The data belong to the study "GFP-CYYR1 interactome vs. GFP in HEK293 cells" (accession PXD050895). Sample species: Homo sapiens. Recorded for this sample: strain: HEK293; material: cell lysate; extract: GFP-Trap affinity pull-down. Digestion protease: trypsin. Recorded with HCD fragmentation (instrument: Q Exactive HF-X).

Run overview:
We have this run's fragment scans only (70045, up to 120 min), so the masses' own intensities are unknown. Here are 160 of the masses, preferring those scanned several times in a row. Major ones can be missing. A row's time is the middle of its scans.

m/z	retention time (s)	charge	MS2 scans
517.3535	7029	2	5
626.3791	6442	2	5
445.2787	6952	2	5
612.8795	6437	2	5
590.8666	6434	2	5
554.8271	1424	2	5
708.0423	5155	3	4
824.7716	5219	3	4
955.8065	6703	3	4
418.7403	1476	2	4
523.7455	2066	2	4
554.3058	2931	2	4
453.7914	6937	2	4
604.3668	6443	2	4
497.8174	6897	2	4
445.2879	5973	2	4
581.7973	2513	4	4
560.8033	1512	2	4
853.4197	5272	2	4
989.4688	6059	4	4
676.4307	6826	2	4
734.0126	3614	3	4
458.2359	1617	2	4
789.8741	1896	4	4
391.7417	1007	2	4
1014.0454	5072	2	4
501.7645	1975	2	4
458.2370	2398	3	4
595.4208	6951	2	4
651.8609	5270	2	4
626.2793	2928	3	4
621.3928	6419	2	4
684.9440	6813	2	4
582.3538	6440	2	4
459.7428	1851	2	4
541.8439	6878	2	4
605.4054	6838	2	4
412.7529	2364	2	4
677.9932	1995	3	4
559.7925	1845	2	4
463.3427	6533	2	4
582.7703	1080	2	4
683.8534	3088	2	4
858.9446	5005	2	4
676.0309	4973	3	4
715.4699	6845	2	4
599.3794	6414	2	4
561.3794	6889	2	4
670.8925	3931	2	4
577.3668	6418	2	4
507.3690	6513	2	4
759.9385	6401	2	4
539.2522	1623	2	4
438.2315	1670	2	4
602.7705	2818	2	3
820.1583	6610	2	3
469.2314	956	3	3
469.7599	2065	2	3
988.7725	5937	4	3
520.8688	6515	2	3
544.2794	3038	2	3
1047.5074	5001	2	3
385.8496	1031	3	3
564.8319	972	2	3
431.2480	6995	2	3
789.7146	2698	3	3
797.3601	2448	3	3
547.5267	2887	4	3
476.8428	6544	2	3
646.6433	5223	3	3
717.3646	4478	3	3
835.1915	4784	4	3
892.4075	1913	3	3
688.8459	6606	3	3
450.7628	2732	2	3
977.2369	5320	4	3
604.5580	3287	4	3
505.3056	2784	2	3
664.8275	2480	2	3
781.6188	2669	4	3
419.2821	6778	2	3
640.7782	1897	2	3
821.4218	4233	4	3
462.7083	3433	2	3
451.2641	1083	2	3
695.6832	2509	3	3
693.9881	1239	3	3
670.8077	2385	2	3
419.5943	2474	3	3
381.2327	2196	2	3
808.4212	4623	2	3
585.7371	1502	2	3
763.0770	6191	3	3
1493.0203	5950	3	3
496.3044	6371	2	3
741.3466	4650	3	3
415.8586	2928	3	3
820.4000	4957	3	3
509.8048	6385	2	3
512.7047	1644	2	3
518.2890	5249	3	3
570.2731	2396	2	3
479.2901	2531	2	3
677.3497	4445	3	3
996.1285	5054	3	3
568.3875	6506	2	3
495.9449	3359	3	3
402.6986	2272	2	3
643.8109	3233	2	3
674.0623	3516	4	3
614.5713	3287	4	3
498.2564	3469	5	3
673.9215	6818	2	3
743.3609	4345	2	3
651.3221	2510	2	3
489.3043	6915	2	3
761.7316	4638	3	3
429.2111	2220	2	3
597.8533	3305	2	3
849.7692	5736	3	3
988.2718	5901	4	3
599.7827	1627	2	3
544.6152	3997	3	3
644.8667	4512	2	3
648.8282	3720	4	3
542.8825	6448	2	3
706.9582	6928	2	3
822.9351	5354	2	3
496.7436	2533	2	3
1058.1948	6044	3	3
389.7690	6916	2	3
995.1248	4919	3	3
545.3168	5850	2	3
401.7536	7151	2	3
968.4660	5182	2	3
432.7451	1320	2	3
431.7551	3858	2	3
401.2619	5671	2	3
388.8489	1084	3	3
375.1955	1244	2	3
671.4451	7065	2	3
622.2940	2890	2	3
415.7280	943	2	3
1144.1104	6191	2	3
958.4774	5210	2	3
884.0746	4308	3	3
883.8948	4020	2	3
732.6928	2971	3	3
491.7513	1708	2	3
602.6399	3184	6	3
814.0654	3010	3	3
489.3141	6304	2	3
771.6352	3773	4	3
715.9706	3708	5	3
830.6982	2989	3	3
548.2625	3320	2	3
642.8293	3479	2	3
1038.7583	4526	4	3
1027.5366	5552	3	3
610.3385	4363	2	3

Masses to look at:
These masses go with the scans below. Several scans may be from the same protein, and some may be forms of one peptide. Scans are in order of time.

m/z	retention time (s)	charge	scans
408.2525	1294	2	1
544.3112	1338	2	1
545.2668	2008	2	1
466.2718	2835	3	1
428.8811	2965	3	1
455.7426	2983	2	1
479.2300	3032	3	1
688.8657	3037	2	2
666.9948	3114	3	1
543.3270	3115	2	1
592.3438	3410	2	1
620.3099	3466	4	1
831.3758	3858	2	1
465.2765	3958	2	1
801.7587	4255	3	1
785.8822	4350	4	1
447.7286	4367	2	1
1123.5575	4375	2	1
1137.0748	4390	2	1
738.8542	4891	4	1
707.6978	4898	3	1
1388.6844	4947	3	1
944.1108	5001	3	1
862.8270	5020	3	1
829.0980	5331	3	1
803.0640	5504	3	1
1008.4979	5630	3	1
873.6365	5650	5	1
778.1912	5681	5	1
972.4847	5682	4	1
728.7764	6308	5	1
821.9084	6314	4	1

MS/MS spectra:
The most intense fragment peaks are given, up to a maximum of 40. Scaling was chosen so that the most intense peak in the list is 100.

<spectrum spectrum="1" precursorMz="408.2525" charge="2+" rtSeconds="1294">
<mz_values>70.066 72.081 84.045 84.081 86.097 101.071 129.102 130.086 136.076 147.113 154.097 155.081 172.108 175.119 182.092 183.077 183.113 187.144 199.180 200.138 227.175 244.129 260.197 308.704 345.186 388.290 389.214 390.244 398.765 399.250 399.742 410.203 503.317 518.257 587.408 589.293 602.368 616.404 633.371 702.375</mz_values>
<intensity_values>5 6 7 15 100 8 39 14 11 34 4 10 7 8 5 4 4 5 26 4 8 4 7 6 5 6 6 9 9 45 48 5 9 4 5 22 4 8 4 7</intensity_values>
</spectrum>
Likeliest peptide: QALDKLK - 99%
What each peak is:
y1+ 147.113
y2+ 260.197
y3+ 388.290
y4+ 503.317
y5+ 616.404
y5++ 308.704
y1-H2O+ 129.102
y1-NH3+ 130.086
b2-H2O+ 182.092
b2-NH3+ 183.077
b4-H2O+ 410.203
a1+ 101.071
a2+ 172.108
precursor-H2O++ 399.250
precursor-NH3++ 399.742
DK internal 244.129
imm(Q-NH3) 84.045
imm(K-NH3) 84.081
imm(L/I) 86.097

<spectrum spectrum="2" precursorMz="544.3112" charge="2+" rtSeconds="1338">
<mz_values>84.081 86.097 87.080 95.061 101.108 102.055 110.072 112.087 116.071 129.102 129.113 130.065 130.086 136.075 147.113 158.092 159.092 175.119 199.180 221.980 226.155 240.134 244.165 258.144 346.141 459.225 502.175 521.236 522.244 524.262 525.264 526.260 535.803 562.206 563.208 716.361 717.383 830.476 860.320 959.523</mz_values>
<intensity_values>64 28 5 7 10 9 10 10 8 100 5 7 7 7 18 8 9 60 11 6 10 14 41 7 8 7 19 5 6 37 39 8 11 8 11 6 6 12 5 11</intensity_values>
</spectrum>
Likeliest peptide: KELCELKPK - 99%
What each peak is:
y1+ 147.113
y2+ 244.165
y6+ 717.383
y7+ 830.476
y8+ 959.523
b2+ 258.144
b6+ 716.361
y1-H2O+ 129.102
y1-NH3+ 130.086
y2-H2O+ 226.155
b2-H2O+ 240.134
a1+ 101.108
precursor-NH3++ 535.803
ELC internal 346.141
LCEL internal 459.225
imm(K-NH3) 84.081
imm(L/I) 86.097
imm(E) 102.055

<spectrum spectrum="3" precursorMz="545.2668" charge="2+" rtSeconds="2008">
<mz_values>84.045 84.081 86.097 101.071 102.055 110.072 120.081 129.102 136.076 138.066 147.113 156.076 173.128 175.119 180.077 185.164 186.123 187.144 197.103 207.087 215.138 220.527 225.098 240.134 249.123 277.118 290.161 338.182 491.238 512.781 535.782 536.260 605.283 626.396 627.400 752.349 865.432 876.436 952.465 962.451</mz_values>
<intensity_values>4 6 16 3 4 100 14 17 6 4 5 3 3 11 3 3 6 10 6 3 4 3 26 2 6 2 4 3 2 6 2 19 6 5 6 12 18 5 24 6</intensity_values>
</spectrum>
Likeliest peptide: HSLFNAMNR - 99%
What each peak is:
y1+ 175.119
y4+ 491.238
y5+ 605.283
y6+ 752.349
y7+ 865.432
y8+ 952.465
b2+ 225.098
b3+ 338.182
b2-H2O+ 207.087
a2+ 197.103
precursor-H2O++ 536.260
imm(L/I) 86.097
imm(H) 110.072
imm(F) 120.081

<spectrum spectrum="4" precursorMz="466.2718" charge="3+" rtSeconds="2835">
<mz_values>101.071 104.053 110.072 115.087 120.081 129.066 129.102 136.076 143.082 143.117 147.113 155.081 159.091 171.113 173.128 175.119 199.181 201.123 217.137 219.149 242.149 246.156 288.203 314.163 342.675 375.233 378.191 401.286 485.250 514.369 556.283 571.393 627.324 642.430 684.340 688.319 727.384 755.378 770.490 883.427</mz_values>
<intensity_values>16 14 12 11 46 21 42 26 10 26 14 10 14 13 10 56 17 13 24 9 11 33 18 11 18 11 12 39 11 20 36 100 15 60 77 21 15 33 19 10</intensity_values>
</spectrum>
Likeliest peptide: GRAEAAAGAAGILLR - 99%
What each peak is:
y1+ 175.119
y2+ 288.203
y3+ 401.286
y4+ 514.369
y5+ 571.393
y6+ 642.430
y8+ 770.490
b5+ 485.250
b6+ 556.283
b7+ 627.324
b7++ 314.163
b8+ 684.340
b8++ 342.675
b9+ 755.378
b9++ 378.191
b11+ 883.427
a9+ 727.384
AG-CO internal 101.071
AA-CO internal 115.087
AG internal 129.066
AA internal 143.082
GI-CO internal 143.117
GI internal 171.113
AGI internal 242.149

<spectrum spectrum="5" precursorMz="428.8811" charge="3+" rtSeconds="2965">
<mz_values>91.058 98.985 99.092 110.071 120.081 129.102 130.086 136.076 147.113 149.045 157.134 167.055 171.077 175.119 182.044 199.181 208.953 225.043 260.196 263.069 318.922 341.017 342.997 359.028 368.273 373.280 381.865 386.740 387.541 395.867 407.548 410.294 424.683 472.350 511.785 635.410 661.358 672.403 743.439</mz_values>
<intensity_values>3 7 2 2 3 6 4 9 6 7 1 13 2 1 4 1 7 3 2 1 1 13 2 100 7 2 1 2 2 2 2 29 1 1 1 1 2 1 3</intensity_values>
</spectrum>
Likeliest peptide: DM[Oxidation]YSHYVLLK - 90%
What each peak is:
y1+ 147.113
y2+ 260.196
y3+ 373.280
y4+ 472.350
y5+ 635.410
y6++ 386.740
y8++ 511.785
b2+ 263.069
y1-H2O+ 129.102
y1-NH3+ 130.086
precursor-CH4SO+++ 407.548
imm(H) 110.071
imm(Y) 136.076

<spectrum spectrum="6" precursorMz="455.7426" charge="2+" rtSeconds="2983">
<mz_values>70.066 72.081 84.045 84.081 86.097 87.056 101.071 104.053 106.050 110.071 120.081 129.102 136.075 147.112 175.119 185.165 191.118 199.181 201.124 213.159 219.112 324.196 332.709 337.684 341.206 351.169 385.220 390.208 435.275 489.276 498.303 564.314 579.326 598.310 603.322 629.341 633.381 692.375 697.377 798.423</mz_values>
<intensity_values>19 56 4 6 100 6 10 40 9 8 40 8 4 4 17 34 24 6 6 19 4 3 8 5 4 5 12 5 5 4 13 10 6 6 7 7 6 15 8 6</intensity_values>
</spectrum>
Likeliest peptide: AFQEFIR - 95%
What each peak is:
y1+ 175.119
y3+ 435.275
y4+ 564.314
y5+ 692.375
b2+ 219.112
y5-H2O++ 337.684
a2+ 191.118
imm(E-H2O) 84.045
imm(L/I) 86.097
imm(Q) 101.071
imm(F) 120.081
Likely co-fragmented peptide: RLDLMMNVNTR [z=3] - b3+ 385.220, y3+ 390.208, y4+ 489.276, b4+ 498.303, y5+ 603.322, b5+ 629.341

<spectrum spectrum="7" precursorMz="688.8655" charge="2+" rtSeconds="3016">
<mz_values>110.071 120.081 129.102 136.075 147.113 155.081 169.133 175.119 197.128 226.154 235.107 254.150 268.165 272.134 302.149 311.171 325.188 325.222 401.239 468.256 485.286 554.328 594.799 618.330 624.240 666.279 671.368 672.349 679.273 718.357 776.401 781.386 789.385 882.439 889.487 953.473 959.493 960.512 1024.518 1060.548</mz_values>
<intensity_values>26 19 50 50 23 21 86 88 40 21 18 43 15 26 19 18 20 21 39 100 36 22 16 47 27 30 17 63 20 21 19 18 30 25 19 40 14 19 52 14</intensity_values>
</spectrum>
Likeliest peptide: VGPVAATYPM[Oxidation]LNK - 99%
What each peak is:
y1+ 147.113
y5+ 618.330
y6+ 781.386
y7+ 882.439
y8+ 953.473
y9+ 1024.518
b3+ 254.150
y5-CH4SO+ 554.328
y9-CH4SO+ 960.512
a2+ 129.102
a3+ 226.154
PVA internal 268.165
GPVA internal 325.188
imm(Y) 136.075

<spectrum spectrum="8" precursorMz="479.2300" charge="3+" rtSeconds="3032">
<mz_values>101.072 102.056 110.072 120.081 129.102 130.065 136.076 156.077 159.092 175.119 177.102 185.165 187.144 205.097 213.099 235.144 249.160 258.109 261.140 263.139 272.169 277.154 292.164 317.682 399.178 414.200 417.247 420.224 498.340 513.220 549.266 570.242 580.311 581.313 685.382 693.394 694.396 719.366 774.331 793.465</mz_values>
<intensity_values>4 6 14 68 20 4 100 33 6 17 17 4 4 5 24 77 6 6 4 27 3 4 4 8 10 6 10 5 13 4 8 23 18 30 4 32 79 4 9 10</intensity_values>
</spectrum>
Likeliest peptide: YKQEIGFGNWGH - 99%
What each peak is:
y1+ 156.077
y2+ 213.099
y3+ 399.178
y4+ 513.220
y5+ 570.242
y7+ 774.331
b2+ 292.164
b3+ 420.224
b4+ 549.266
b6+ 719.366
GF-CO internal 177.102
GF internal 205.097
QE internal 258.109
imm(Q) 101.072
imm(E) 102.056
imm(H) 110.072
imm(F) 120.081
imm(Y) 136.076
imm(W) 159.092

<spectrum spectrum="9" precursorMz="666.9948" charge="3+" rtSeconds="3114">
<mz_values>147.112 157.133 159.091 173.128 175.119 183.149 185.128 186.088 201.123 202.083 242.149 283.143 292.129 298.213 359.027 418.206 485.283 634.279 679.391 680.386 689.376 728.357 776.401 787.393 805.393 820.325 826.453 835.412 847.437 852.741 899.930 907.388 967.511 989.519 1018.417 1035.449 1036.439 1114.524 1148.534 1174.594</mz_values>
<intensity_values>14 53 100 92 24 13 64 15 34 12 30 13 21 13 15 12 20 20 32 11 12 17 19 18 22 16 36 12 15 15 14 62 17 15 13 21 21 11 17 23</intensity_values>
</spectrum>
Likeliest peptide: SLEDVTAEYIHKAEHEK - 90%
What each peak is:
y1+ 147.112
y12++ 728.357
y14++ 835.412
y15++ 899.930
b2+ 201.123
a2+ 173.128

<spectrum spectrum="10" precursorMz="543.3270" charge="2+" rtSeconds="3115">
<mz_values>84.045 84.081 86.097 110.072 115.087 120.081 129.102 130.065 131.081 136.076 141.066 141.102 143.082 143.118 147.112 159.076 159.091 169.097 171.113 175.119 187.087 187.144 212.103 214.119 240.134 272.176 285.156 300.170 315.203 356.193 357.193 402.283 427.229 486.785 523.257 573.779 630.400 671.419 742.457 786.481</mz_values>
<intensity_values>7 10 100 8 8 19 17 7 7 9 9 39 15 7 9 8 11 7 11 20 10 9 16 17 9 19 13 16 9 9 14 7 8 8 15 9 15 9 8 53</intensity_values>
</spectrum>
Likeliest peptide: LWGVIDVKR - 99%
What each peak is:
y1+ 175.119
y3+ 402.283
y5+ 630.400
y7+ 786.481
y8++ 486.785
b2+ 300.170
b3+ 357.193
a2+ 272.176
imm(K-NH3) 84.081
imm(L/I) 86.097
imm(W) 159.091

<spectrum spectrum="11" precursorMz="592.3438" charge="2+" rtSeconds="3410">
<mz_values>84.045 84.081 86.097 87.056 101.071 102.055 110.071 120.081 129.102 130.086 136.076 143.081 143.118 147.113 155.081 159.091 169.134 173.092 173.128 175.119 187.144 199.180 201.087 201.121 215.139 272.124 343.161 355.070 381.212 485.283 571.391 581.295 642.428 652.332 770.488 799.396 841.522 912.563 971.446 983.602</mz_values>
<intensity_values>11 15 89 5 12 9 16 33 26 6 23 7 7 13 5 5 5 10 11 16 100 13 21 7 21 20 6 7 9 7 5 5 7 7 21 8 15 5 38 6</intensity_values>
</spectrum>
Compared with scan 4, the neutral mass is about 213.12 Da lighter. Shared peaks include scan 4's y1+, y5+, y6+ and y8+. Moved by the same mass: that scan's b5+ to 272.124 (b3+ here), b6+ to 343.161 (b4+ here).
Likeliest peptide: AEAAAGAAGILLR - 99%
What each peak is:
y1+ 175.119
y5+ 571.391
y6+ 642.428
y8+ 770.488
y9+ 841.522
y10+ 912.563
y11+ 983.602
b2+ 201.087
b3+ 272.124
b4+ 343.161
a2+ 173.092
imm(E-H2O) 84.045
imm(L/I) 86.097
imm(E) 102.055

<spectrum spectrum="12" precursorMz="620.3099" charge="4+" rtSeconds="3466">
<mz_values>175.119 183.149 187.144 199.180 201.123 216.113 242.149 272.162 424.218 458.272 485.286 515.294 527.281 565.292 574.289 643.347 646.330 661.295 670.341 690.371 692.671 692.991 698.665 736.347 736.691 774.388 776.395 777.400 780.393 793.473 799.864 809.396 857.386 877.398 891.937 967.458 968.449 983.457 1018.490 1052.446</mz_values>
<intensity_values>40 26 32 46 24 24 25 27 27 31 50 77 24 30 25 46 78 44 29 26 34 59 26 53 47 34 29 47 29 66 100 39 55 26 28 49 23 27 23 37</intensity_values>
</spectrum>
Likeliest peptide: SAIIQNVEKQEGGWWRGDYGGK - 60%
What each peak is:
y4+ 424.218
y17++ 983.457
y18+++ 698.665
y19+++ 736.347
b3+ 272.162
Likely co-fragmented peptide: FDSSDRSAWYMGPVSR [z=3] - y1+ 175.119, y4+ 458.272, y5+ 515.294, y6+ 646.330, y7+ 809.396, b9+ 1052.446

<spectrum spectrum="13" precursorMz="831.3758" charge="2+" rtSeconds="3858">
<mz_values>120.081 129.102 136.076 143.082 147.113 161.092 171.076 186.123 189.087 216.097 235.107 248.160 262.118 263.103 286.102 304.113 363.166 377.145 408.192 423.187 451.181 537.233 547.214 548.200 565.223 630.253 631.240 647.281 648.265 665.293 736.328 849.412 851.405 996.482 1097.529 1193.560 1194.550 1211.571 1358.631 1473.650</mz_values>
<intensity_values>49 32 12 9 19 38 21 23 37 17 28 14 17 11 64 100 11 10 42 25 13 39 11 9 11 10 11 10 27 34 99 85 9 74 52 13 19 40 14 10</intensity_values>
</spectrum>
Likeliest peptide: TSDFNTFLAQEGCTK - 99%
What each peak is:
y1+ 147.113
y2+ 248.160
y4+ 408.192
y5+ 537.233
y6+ 665.293
y7+ 736.328
y8+ 849.412
y9+ 996.482
y10+ 1097.529
y11+ 1211.571
y12+ 1358.631
b2+ 189.087
b3+ 304.113
b4+ 451.181
b5+ 565.223
y1-H2O+ 129.102
y6-H2O+ 647.281
y11-H2O+ 1193.560
y11-NH3+ 1194.550
b2-H2O+ 171.076
b3-H2O+ 286.102
b5-H2O+ 547.214
b5-NH3+ 548.200
b6-H2O+ 648.265
a2+ 161.092
a4+ 423.187
NT internal 216.097
DF-CO internal 235.107
FN internal 262.118
DF internal 263.103
FNT internal 363.166
DFN internal 377.145
imm(F) 120.081

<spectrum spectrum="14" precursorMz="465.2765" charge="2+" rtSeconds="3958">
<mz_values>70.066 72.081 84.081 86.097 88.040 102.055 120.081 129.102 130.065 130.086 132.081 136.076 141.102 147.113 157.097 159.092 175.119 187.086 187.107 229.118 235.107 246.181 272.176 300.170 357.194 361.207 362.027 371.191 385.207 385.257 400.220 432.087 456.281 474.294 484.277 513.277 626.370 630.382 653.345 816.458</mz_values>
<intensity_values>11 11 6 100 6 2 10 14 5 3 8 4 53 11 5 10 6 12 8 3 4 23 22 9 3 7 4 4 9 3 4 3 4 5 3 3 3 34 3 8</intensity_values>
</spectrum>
Compared with scan 10, the neutral mass is about 156.10 Da lighter. Recurring here: that scan's b2+ and b3+. Moved by the same mass: scan 10's y3+ to 246.181 (y2+ here), y5+ to 474.294 (y4+ here), y7+ to 630.382 (y6+ here).
Likeliest peptide: LWGVIDVK - 99%
What each peak is:
y1+ 147.113
y2+ 246.181
y3+ 361.207
y4+ 474.294
y6+ 630.382
y7+ 816.458
b2+ 300.170
b3+ 357.194
y1-H2O+ 129.102
y1-NH3+ 130.086
y4-H2O+ 456.281
y7-NH3++ 400.220
a2+ 272.176
GV internal 157.097
ID internal 229.118
GVID internal 385.207
imm(V) 72.081
imm(K-NH3) 84.081
imm(L/I) 86.097
imm(D) 88.040
imm(W) 159.092

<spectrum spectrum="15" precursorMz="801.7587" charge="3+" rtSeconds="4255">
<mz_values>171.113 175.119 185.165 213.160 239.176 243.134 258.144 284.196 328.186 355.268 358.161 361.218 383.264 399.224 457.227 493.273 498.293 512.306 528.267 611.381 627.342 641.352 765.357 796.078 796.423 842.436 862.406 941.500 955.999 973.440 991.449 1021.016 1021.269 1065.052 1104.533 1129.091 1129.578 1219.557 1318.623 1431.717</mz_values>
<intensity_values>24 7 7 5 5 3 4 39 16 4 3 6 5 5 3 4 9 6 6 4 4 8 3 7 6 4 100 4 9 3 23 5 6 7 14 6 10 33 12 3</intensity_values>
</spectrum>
Likeliest peptide: SNRLEELVLENAGLRTDFAQK - 90%
What each peak is:
y4+ 493.273
b7+ 842.436
b8+ 941.500
b17++ 955.999
b19++ 1065.052
b20++ 1129.091
y2-NH3+ 258.144
b18-NH3++ 1021.016
precursor-NH3+++ 796.078
Likely co-fragmented peptide: AVLVDLEPGTMDSVR [z=2] - b2+ 171.113, y1+ 175.119, b3+ 284.196, y3+ 361.218, b4+ 383.264, b5+ 498.293, y7+ 765.357, y8+ 862.406, y9+ 991.449, y10+ 1104.533, y11+ 1219.557, y12+ 1318.623, y13+ 1431.717

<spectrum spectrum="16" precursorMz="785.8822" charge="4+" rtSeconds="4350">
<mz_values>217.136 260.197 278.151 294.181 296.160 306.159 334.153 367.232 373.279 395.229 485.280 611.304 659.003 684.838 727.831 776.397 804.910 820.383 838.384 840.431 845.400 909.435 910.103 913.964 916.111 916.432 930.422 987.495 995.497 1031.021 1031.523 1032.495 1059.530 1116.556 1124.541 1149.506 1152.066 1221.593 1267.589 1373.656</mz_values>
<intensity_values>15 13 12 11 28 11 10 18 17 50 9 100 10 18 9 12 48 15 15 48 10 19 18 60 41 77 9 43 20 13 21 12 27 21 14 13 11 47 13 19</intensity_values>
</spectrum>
Likeliest peptide: TPPVPDSGSANGSFFAPSRDMYSHYVLLK - 90%
What each peak is:
y2+ 260.197
y3+ 373.279
y13++ 804.910
y14++ 840.431
y15++ 913.964
y16++ 987.495
y17++ 1031.021
y18++ 1059.530
y19++ 1116.556
y20++ 1152.066
y23++ 1267.589
y23+++ 845.400
y25++ 1373.656
y25+++ 916.111
b3+ 296.160
b4+ 395.229
b9+ 838.384
b10+ 909.435
b3-H2O+ 278.151
b9-H2O+ 820.383
b13-H2O+ 1149.506
a4+ 367.232
PPV internal 294.181
y17++ isotope 1031.523

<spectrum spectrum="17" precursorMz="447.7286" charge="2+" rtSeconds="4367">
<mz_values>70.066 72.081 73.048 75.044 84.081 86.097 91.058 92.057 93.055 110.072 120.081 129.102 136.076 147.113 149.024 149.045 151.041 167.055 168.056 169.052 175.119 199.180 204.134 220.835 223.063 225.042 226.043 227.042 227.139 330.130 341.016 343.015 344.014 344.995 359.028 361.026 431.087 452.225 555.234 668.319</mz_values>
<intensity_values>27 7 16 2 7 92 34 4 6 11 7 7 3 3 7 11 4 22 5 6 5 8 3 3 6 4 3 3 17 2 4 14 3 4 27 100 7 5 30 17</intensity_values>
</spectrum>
Likeliest peptide: [Acetyl]-ALLCYNR - 99%
What each peak is:
y1+ 175.119
y3+ 452.225
y4+ 555.234
y5+ 668.319
b2+ 227.139
imm(L/I) 86.097
imm(Y) 136.076

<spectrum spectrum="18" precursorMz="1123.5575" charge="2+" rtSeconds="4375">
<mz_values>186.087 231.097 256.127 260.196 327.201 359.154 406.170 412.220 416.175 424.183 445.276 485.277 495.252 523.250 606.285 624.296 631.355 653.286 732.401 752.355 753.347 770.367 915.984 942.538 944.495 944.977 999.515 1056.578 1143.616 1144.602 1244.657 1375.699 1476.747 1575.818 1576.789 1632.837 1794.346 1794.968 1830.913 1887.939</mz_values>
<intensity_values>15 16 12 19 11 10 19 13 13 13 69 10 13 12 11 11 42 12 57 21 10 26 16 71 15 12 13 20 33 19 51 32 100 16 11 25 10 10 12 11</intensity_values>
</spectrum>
Likeliest peptide: not identified

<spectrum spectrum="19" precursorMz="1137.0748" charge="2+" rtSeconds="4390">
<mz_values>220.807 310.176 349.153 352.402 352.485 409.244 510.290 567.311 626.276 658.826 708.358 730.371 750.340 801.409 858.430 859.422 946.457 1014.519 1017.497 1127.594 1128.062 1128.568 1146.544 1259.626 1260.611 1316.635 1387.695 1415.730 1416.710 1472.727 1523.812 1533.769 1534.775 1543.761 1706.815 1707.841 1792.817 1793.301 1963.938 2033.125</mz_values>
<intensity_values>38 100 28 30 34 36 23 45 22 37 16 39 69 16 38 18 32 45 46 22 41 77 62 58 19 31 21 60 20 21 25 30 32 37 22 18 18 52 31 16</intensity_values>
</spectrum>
Likeliest peptide: [Acetyl]-ATSRYEPVAEIGVGAYGTVYK - 99%
What each peak is:
y2+ 310.176
y3+ 409.244
y4+ 510.290
y5+ 567.311
y6+ 730.371
y7+ 801.409
y8+ 858.430
y10+ 1014.519
y11+ 1127.594
y15+ 1523.812
b6+ 750.340
b8+ 946.457
b9+ 1017.497
b10+ 1146.544
b11+ 1259.626
b12+ 1316.635
b12++ 658.826
b13+ 1415.730
b13++ 708.358
b14+ 1472.727
b15+ 1543.761
b16+ 1706.815
b19+ 1963.938
precursor-H2O++ 1128.062
precursor-NH3++ 1128.568

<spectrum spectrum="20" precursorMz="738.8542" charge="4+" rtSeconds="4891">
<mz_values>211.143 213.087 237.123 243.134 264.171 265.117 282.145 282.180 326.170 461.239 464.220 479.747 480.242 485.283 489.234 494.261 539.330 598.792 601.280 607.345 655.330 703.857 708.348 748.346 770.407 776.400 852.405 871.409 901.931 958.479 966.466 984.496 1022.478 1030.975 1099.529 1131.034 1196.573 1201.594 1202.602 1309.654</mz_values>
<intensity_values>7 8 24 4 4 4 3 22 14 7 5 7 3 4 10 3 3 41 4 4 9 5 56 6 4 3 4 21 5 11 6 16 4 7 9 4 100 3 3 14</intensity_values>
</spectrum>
Likeliest peptide: TYQGLESLEEVCVYHSGVPIFHEGMK - 90%
What each peak is:
y4+ 464.220
y5+ 601.280
y6+ 748.346
y8+ 958.479
y8++ 479.747
y11+ 1201.594
y15++ 852.405
y16++ 901.931
y17++ 966.466
y18++ 1030.975
y20++ 1131.034
b2+ 265.117
y18-NH3++ 1022.478
a2+ 237.123
y11+ isotope 1202.602

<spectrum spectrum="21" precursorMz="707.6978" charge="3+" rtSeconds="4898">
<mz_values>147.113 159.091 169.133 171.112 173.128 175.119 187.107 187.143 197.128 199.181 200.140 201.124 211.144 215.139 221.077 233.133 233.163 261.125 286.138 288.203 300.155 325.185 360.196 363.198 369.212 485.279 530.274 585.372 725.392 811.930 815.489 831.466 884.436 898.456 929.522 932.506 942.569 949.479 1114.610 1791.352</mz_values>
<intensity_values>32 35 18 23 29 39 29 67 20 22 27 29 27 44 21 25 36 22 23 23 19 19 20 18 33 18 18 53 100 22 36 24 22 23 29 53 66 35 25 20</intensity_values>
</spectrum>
Likeliest peptide: FIGAVNNM[Oxidation]DQTVMVPSLLR - 40% or FIGAVNNMDQTVM[Oxidation]VPSLLR - 20%
The peaks do not settle the modification site.
What each peak is (top candidate):
y1+ 175.119
y2+ 288.203
y5+ 585.372
y7+ 815.489
a2+ 233.163

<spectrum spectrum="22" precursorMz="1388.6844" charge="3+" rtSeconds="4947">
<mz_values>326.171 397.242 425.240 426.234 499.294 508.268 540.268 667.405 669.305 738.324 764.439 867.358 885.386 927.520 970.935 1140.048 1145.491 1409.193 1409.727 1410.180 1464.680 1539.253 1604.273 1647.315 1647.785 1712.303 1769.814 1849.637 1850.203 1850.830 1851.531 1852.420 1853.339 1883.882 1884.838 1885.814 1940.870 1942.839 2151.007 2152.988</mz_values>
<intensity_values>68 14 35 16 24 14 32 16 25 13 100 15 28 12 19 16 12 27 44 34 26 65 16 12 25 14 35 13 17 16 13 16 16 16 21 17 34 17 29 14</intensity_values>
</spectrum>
Likeliest peptide: SIPVEVDESEPYPSQLLKPIPEYSPEEESEPPAPNIR via the M+2 peak - 75% or SIPVEVDESEPYPSQ[Deamidated]LLKPIPEYSPEEESEPPAPNIR via the M+1 peak - 15%
Deamidation and a 13C precursor both add about 1 Da.
What each peak is (top candidate):
y4+ 499.294
y7+ 764.439
y13+ 1464.680
y17+ 1940.870
y17++ 970.935
y19+ 2151.007
y20++ 1140.048
y25++ 1409.193
y27++ 1539.253
y29++ 1647.315
b4+ 397.242
b17+ 1883.882
b5-H2O+ 508.268
PVE internal 326.171
PSQLLK internal 667.405
PVEVDE internal 669.305

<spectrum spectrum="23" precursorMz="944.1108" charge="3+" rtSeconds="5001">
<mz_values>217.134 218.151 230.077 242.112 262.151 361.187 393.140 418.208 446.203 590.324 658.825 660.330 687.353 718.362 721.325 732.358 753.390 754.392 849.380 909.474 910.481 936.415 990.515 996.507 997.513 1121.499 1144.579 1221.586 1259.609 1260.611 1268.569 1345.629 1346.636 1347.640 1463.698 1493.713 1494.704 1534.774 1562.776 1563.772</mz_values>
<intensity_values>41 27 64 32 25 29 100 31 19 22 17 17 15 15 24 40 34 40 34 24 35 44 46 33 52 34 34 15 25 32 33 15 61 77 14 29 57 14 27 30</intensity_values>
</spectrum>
Likeliest peptide: FRAWNGQIFEAGGQFRPEVSMDGCK - 45%
What each peak is:
y10+ 1121.499
y11+ 1268.569
b6+ 732.358
b14+ 1562.776
b14+ isotope 1563.772

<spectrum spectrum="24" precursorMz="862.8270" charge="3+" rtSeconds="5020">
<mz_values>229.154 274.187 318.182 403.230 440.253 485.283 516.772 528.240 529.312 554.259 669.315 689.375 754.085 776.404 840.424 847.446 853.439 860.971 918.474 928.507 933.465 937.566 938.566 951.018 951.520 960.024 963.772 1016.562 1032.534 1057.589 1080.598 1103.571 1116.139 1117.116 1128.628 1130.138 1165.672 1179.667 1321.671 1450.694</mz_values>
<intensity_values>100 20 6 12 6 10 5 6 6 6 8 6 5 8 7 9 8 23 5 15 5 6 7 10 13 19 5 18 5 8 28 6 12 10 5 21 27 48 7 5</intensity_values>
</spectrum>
Likeliest peptide: LLREEEYVAPPRGPLPTLQVVPL - 90%
What each peak is:
y2+ 229.154
b7+ 933.465
b8+ 1032.534
b8++ 516.772
b9+ 1103.571
b15++ 860.971
b17++ 960.024
b18++ 1016.562
b19++ 1080.598
b20++ 1130.138
b21++ 1179.667
b17-H2O++ 951.018
PTLQ internal 440.253
b17-H2O++ isotope 951.520

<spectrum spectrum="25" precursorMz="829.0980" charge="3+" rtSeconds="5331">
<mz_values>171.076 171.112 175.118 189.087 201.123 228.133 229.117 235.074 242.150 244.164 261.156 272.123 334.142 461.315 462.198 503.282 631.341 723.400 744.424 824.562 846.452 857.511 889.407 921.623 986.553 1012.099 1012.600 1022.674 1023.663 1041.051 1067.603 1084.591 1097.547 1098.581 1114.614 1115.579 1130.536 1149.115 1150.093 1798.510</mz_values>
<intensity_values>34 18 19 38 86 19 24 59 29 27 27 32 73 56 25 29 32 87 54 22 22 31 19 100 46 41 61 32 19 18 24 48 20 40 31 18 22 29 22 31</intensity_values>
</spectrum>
Likeliest peptide: STTDNDVRIQQLQEILQDLQK - 99%
What each peak is:
y4+ 503.282
y5+ 631.341
y6+ 744.424
y7+ 857.511
y8+ 986.553
y9+ 1114.614
y18++ 1098.581
y19++ 1149.115
b2+ 189.087
b8+ 889.407
b10+ 1130.536
b2-H2O+ 171.076
b3-H2O+ 272.123
b19-NH3++ 1097.547
Likely co-fragmented peptide: M[Oxidation]SVQPTVSLGGFEITPPVVLRLK [z=3] - b2+ 235.074, b3+ 334.142, b4+ 462.198, y8+ 921.623, y9+ 1022.674

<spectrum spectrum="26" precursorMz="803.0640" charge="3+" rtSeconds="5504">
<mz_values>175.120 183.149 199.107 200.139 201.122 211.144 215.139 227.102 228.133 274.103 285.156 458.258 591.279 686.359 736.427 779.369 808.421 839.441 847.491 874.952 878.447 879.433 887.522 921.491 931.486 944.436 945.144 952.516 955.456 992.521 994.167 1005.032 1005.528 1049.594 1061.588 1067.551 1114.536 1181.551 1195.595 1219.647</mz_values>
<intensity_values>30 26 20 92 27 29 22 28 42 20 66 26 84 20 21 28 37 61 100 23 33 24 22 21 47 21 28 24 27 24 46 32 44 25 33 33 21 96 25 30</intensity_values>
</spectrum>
Likeliest peptide: TKEVPDGENLEQDLCTFLISR - 90%
What each peak is:
y1+ 175.120
y6+ 736.427
y7+ 839.441
y8+ 952.516
y9+ 1067.551
y10+ 1195.595
b4+ 458.258

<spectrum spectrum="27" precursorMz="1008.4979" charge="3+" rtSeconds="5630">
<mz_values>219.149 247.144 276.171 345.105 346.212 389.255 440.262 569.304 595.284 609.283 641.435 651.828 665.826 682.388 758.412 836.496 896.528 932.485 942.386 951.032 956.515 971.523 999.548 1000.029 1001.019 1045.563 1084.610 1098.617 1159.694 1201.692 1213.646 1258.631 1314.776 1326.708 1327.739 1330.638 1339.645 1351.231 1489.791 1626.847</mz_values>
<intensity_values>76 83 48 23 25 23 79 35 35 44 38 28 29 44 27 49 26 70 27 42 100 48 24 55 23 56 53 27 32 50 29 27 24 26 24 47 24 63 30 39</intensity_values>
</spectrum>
Likeliest peptide: FVVYEEDMFSDQNFLAQATFPVKGLK - 60%
What each peak is:
y6+ 641.435
y11+ 1159.694
y23++ 1339.645
b2+ 247.144
b3+ 346.212
y23-H2O++ 1330.638
a2+ 219.149

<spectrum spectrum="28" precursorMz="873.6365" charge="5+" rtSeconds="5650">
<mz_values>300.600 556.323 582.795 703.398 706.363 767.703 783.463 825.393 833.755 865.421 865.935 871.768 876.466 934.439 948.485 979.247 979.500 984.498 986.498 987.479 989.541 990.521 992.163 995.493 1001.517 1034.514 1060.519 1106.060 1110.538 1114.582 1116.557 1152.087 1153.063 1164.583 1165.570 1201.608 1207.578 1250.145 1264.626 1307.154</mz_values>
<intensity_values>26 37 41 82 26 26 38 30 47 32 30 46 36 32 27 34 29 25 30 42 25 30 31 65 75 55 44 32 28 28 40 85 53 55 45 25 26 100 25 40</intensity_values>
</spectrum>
Likeliest peptide: KQLWFPSNYVEEMVNPVALEPEREHLDENSPLGDLLR - 90%
What each peak is:
y7+ 783.463
y17++ 995.493
y19++ 1116.557
y20++ 1152.087
y21++ 1201.608
y22++ 1250.145
y22+++ 833.755
y23++ 1307.154
y23+++ 871.768
y25+++ 948.485
y27+++ 1034.514
b4+ 556.323
b5+ 703.398
b8+ 1001.517
b9+ 1164.583
b9++ 582.795
b29+++ 1165.570
b32+++ 1264.626
y17-H2O++ 986.498
b8-NH3+ 984.498
b19-H2O++ 1114.582

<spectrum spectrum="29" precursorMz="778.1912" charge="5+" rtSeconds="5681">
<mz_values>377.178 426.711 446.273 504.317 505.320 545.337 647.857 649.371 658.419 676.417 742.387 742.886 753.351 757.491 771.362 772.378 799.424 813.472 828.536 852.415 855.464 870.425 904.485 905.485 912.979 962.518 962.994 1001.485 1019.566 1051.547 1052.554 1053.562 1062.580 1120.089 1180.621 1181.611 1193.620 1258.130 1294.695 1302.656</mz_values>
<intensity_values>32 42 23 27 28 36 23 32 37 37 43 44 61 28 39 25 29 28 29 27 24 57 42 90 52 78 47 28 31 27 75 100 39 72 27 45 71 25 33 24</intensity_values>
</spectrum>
Likeliest peptide: VQQEGQTVMLGNSEFDSLVDLISYYEKHPLYRK - 90%
What each peak is:
y5+ 676.417
y6+ 813.472
y11++ 742.387
y13++ 855.464
y14++ 912.979
y15++ 962.518
y17++ 1062.580
y18++ 1120.089
y19++ 1193.620
y20++ 1258.130
b7+ 771.362
b8+ 870.425
b9+ 1001.485
y14-NH3++ 904.485
y17-H2O++ 1053.562
b7-H2O+ 753.351
b8-H2O+ 852.415
y11++ isotope 742.886

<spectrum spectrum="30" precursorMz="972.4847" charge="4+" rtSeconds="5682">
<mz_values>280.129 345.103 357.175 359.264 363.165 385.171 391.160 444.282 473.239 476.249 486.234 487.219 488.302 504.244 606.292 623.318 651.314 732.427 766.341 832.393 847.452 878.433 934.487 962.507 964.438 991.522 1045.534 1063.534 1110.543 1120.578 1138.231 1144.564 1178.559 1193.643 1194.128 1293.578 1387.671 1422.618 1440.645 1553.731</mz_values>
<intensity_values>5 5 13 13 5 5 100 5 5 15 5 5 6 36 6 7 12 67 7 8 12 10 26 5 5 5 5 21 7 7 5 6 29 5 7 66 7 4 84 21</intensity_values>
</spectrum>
Likeliest peptide: VQQEGQTVMLGNSEFDSLVDLISYYEKHPLYRK - 60%
What each peak is:
y15++ 962.507
y19++ 1193.643

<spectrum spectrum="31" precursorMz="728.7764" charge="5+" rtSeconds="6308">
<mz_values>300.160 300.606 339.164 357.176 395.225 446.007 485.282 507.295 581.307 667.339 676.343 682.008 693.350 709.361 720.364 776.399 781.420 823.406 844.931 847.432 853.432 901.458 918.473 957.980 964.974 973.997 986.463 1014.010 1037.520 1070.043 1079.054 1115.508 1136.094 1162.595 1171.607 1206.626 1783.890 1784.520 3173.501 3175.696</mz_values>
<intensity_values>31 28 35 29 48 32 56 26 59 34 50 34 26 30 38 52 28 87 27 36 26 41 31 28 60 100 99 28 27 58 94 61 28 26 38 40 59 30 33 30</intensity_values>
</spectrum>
Likeliest peptide: ELNLQDFSHLDHRDLIPIIAALEYNQWFTK - 90%
What each peak is:
y3+ 395.225
y4+ 581.307
y5+ 709.361
y6+ 823.406
y7+ 986.463
y8+ 1115.508
y14++ 847.432
b3+ 357.176
b16++ 973.997
b17+++ 682.008
b18++ 1079.054
b21++ 1206.626
b3-H2O+ 339.164
b16-H2O++ 964.974
b17-NH3++ 1014.010
b18-H2O++ 1070.043
b20-NH3++ 1162.595

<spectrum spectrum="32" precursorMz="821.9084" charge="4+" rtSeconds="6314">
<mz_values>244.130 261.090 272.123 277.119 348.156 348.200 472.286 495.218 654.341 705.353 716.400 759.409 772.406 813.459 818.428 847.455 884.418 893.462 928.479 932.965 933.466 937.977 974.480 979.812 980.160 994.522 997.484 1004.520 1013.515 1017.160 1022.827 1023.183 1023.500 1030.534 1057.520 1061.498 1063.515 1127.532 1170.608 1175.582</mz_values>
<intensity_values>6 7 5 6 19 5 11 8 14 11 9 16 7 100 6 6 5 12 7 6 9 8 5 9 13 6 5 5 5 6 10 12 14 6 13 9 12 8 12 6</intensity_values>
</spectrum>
Likeliest peptide: AFEMEFDLDKALEEVPIHIEDPPFPSLR - 90%
What each peak is:
y4+ 472.286
y6+ 716.400
y7+ 813.459
y8+ 928.479
y9+ 1057.520
y10+ 1170.608
y11++ 654.341
y13++ 759.409
y16++ 937.977
y17++ 994.522
y25+++ 979.812
y26+++ 1022.827
b3+ 348.156
b15++ 884.418
DK internal 244.130
EM internal 261.090
FE internal 277.119
PIH internal 348.200
HIED internal 495.218
PIHIED internal 705.353

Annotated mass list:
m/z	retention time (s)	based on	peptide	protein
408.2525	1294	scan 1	QALDKLK	CHORDC1
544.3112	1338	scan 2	KELCELKPK	CHORDC1
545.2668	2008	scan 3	HSLFNAMNR	MID1IP1
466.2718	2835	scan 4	GRAEAAAGAAGILLR	PSMC3IP
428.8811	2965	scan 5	DM[Oxidation]YSHYVLLK	MID1IP1
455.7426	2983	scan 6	AFQEFIR	TRMT2A
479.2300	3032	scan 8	YKQEIGFGNWGH	MID1IP1
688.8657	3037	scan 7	VGPVAATYPM[Oxidation]LNK	ISYNA1
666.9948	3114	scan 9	SLEDVTAEYIHKAEHEK	RAI14
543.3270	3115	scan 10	LWGVIDVKR	CHORDC1
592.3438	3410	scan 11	AEAAAGAAGILLR	PSMC3IP
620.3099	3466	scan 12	SAIIQNVEKQEGGWWRGDYGGK (uncertain)	PLCG1, if the peptide is right
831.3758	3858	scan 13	TSDFNTFLAQEGCTK	CHORDC1
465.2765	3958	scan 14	LWGVIDVK	CHORDC1
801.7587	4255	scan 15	SNRLEELVLENAGLRTDFAQK	CARMIL1
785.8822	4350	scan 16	TPPVPDSGSANGSFFAPSRDMYSHYVLLK	MID1IP1
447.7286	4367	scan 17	[Acetyl]-ALLCYNR	CHORDC1
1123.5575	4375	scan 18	unlabelled	-
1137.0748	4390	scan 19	[Acetyl]-ATSRYEPVAEIGVGAYGTVYK	CDK4
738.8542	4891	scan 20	TYQGLESLEEVCVYHSGVPIFHEGMK	CHORDC1
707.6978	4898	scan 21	FIGAVNNM[Oxidation]DQTVMVPSLLR (only a guess)	MID1IP1, if the peptide is right
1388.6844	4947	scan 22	SIPVEVDESEPYPSQLLKPIPEYSPEEESEPPAPNIR via the M+2 peak (uncertain)	TRAF3IP2
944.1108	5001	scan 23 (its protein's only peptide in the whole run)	FRAWNGQIFEAGGQFRPEVSMDGCK (only a guess)	COL27A1, if the peptide is right (rests on one peptide)
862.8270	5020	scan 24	LLREEEYVAPPRGPLPTLQVVPL	TRAF3IP2
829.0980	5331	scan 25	STTDNDVRIQQLQEILQDLQK	RAI14
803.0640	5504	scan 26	TKEVPDGENLEQDLCTFLISR	PIK3C3
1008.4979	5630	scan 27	FVVYEEDMFSDQNFLAQATFPVKGLK (uncertain)	PLCG1, if the peptide is right
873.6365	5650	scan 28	KQLWFPSNYVEEMVNPVALEPEREHLDENSPLGDLLR	PLCG1
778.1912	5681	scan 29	VQQEGQTVMLGNSEFDSLVDLISYYEKHPLYRK	PLCG1
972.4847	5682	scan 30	VQQEGQTVMLGNSEFDSLVDLISYYEKHPLYRK (uncertain)	PLCG1, if the peptide is right
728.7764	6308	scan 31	ELNLQDFSHLDHRDLIPIIAALEYNQWFTK	CARMIL1
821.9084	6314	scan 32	AFEMEFDLDKALEEVPIHIEDPPFPSLR	CARMIL1

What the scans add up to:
- Scans 1, 2, 10, 13, 14, 17 and 20: 7 peptides of Cysteine and histidine-rich domain-containing protein 1 (CHORDC1, Q9UHD1). These scans cover residues 2-8, 83-91, 128-134, 165-190, 199-213 and 282-290 of its 332 residues.
- Scans 3, 5, 8 and 16: 4 peptides of Mid1-interacting protein 1 (MID1IP1, Q9NPA3). These scans cover residues 12-20, 67-95 and 172-183 of its 183 residues. Scan 21 may belong here too.
- Scans 4 and 11: 2 peptides of Homologous-pairing protein 2 homolog (PSMC3IP, Q9P2W1). These scans cover residues 4-18 of its 217 residues.
- Scans 9 and 25: 2 peptides of Ankycorbin (RAI14, Q9P0K7). These scans cover residues 423-443 and 667-683 of its 980 residues.
- Scans 15, 31 and 32: 3 peptides of F-actin-uncapping protein LRRC16A (CARMIL1, Q5VZK9). These scans cover residues 193-222, 245-265 and 935-962 of its 1371 residues.
- Scans 22 and 24: 2 peptides of E3 ubiquitin ligase TRAF3IP2 (TRAF3IP2, O43734). These scans cover residues 13-49 and 552-574 of its 574 residues.
- Scans 28 and 29: 2 peptides of 1-phosphatidylinositol 4,5-bisphosphate phosphodiesterase gamma-1 (PLCG1, P19174). These scans cover residues 717-749 and 837-873 of its 1290 residues. Scans 12, 27 and 30 may belong here too.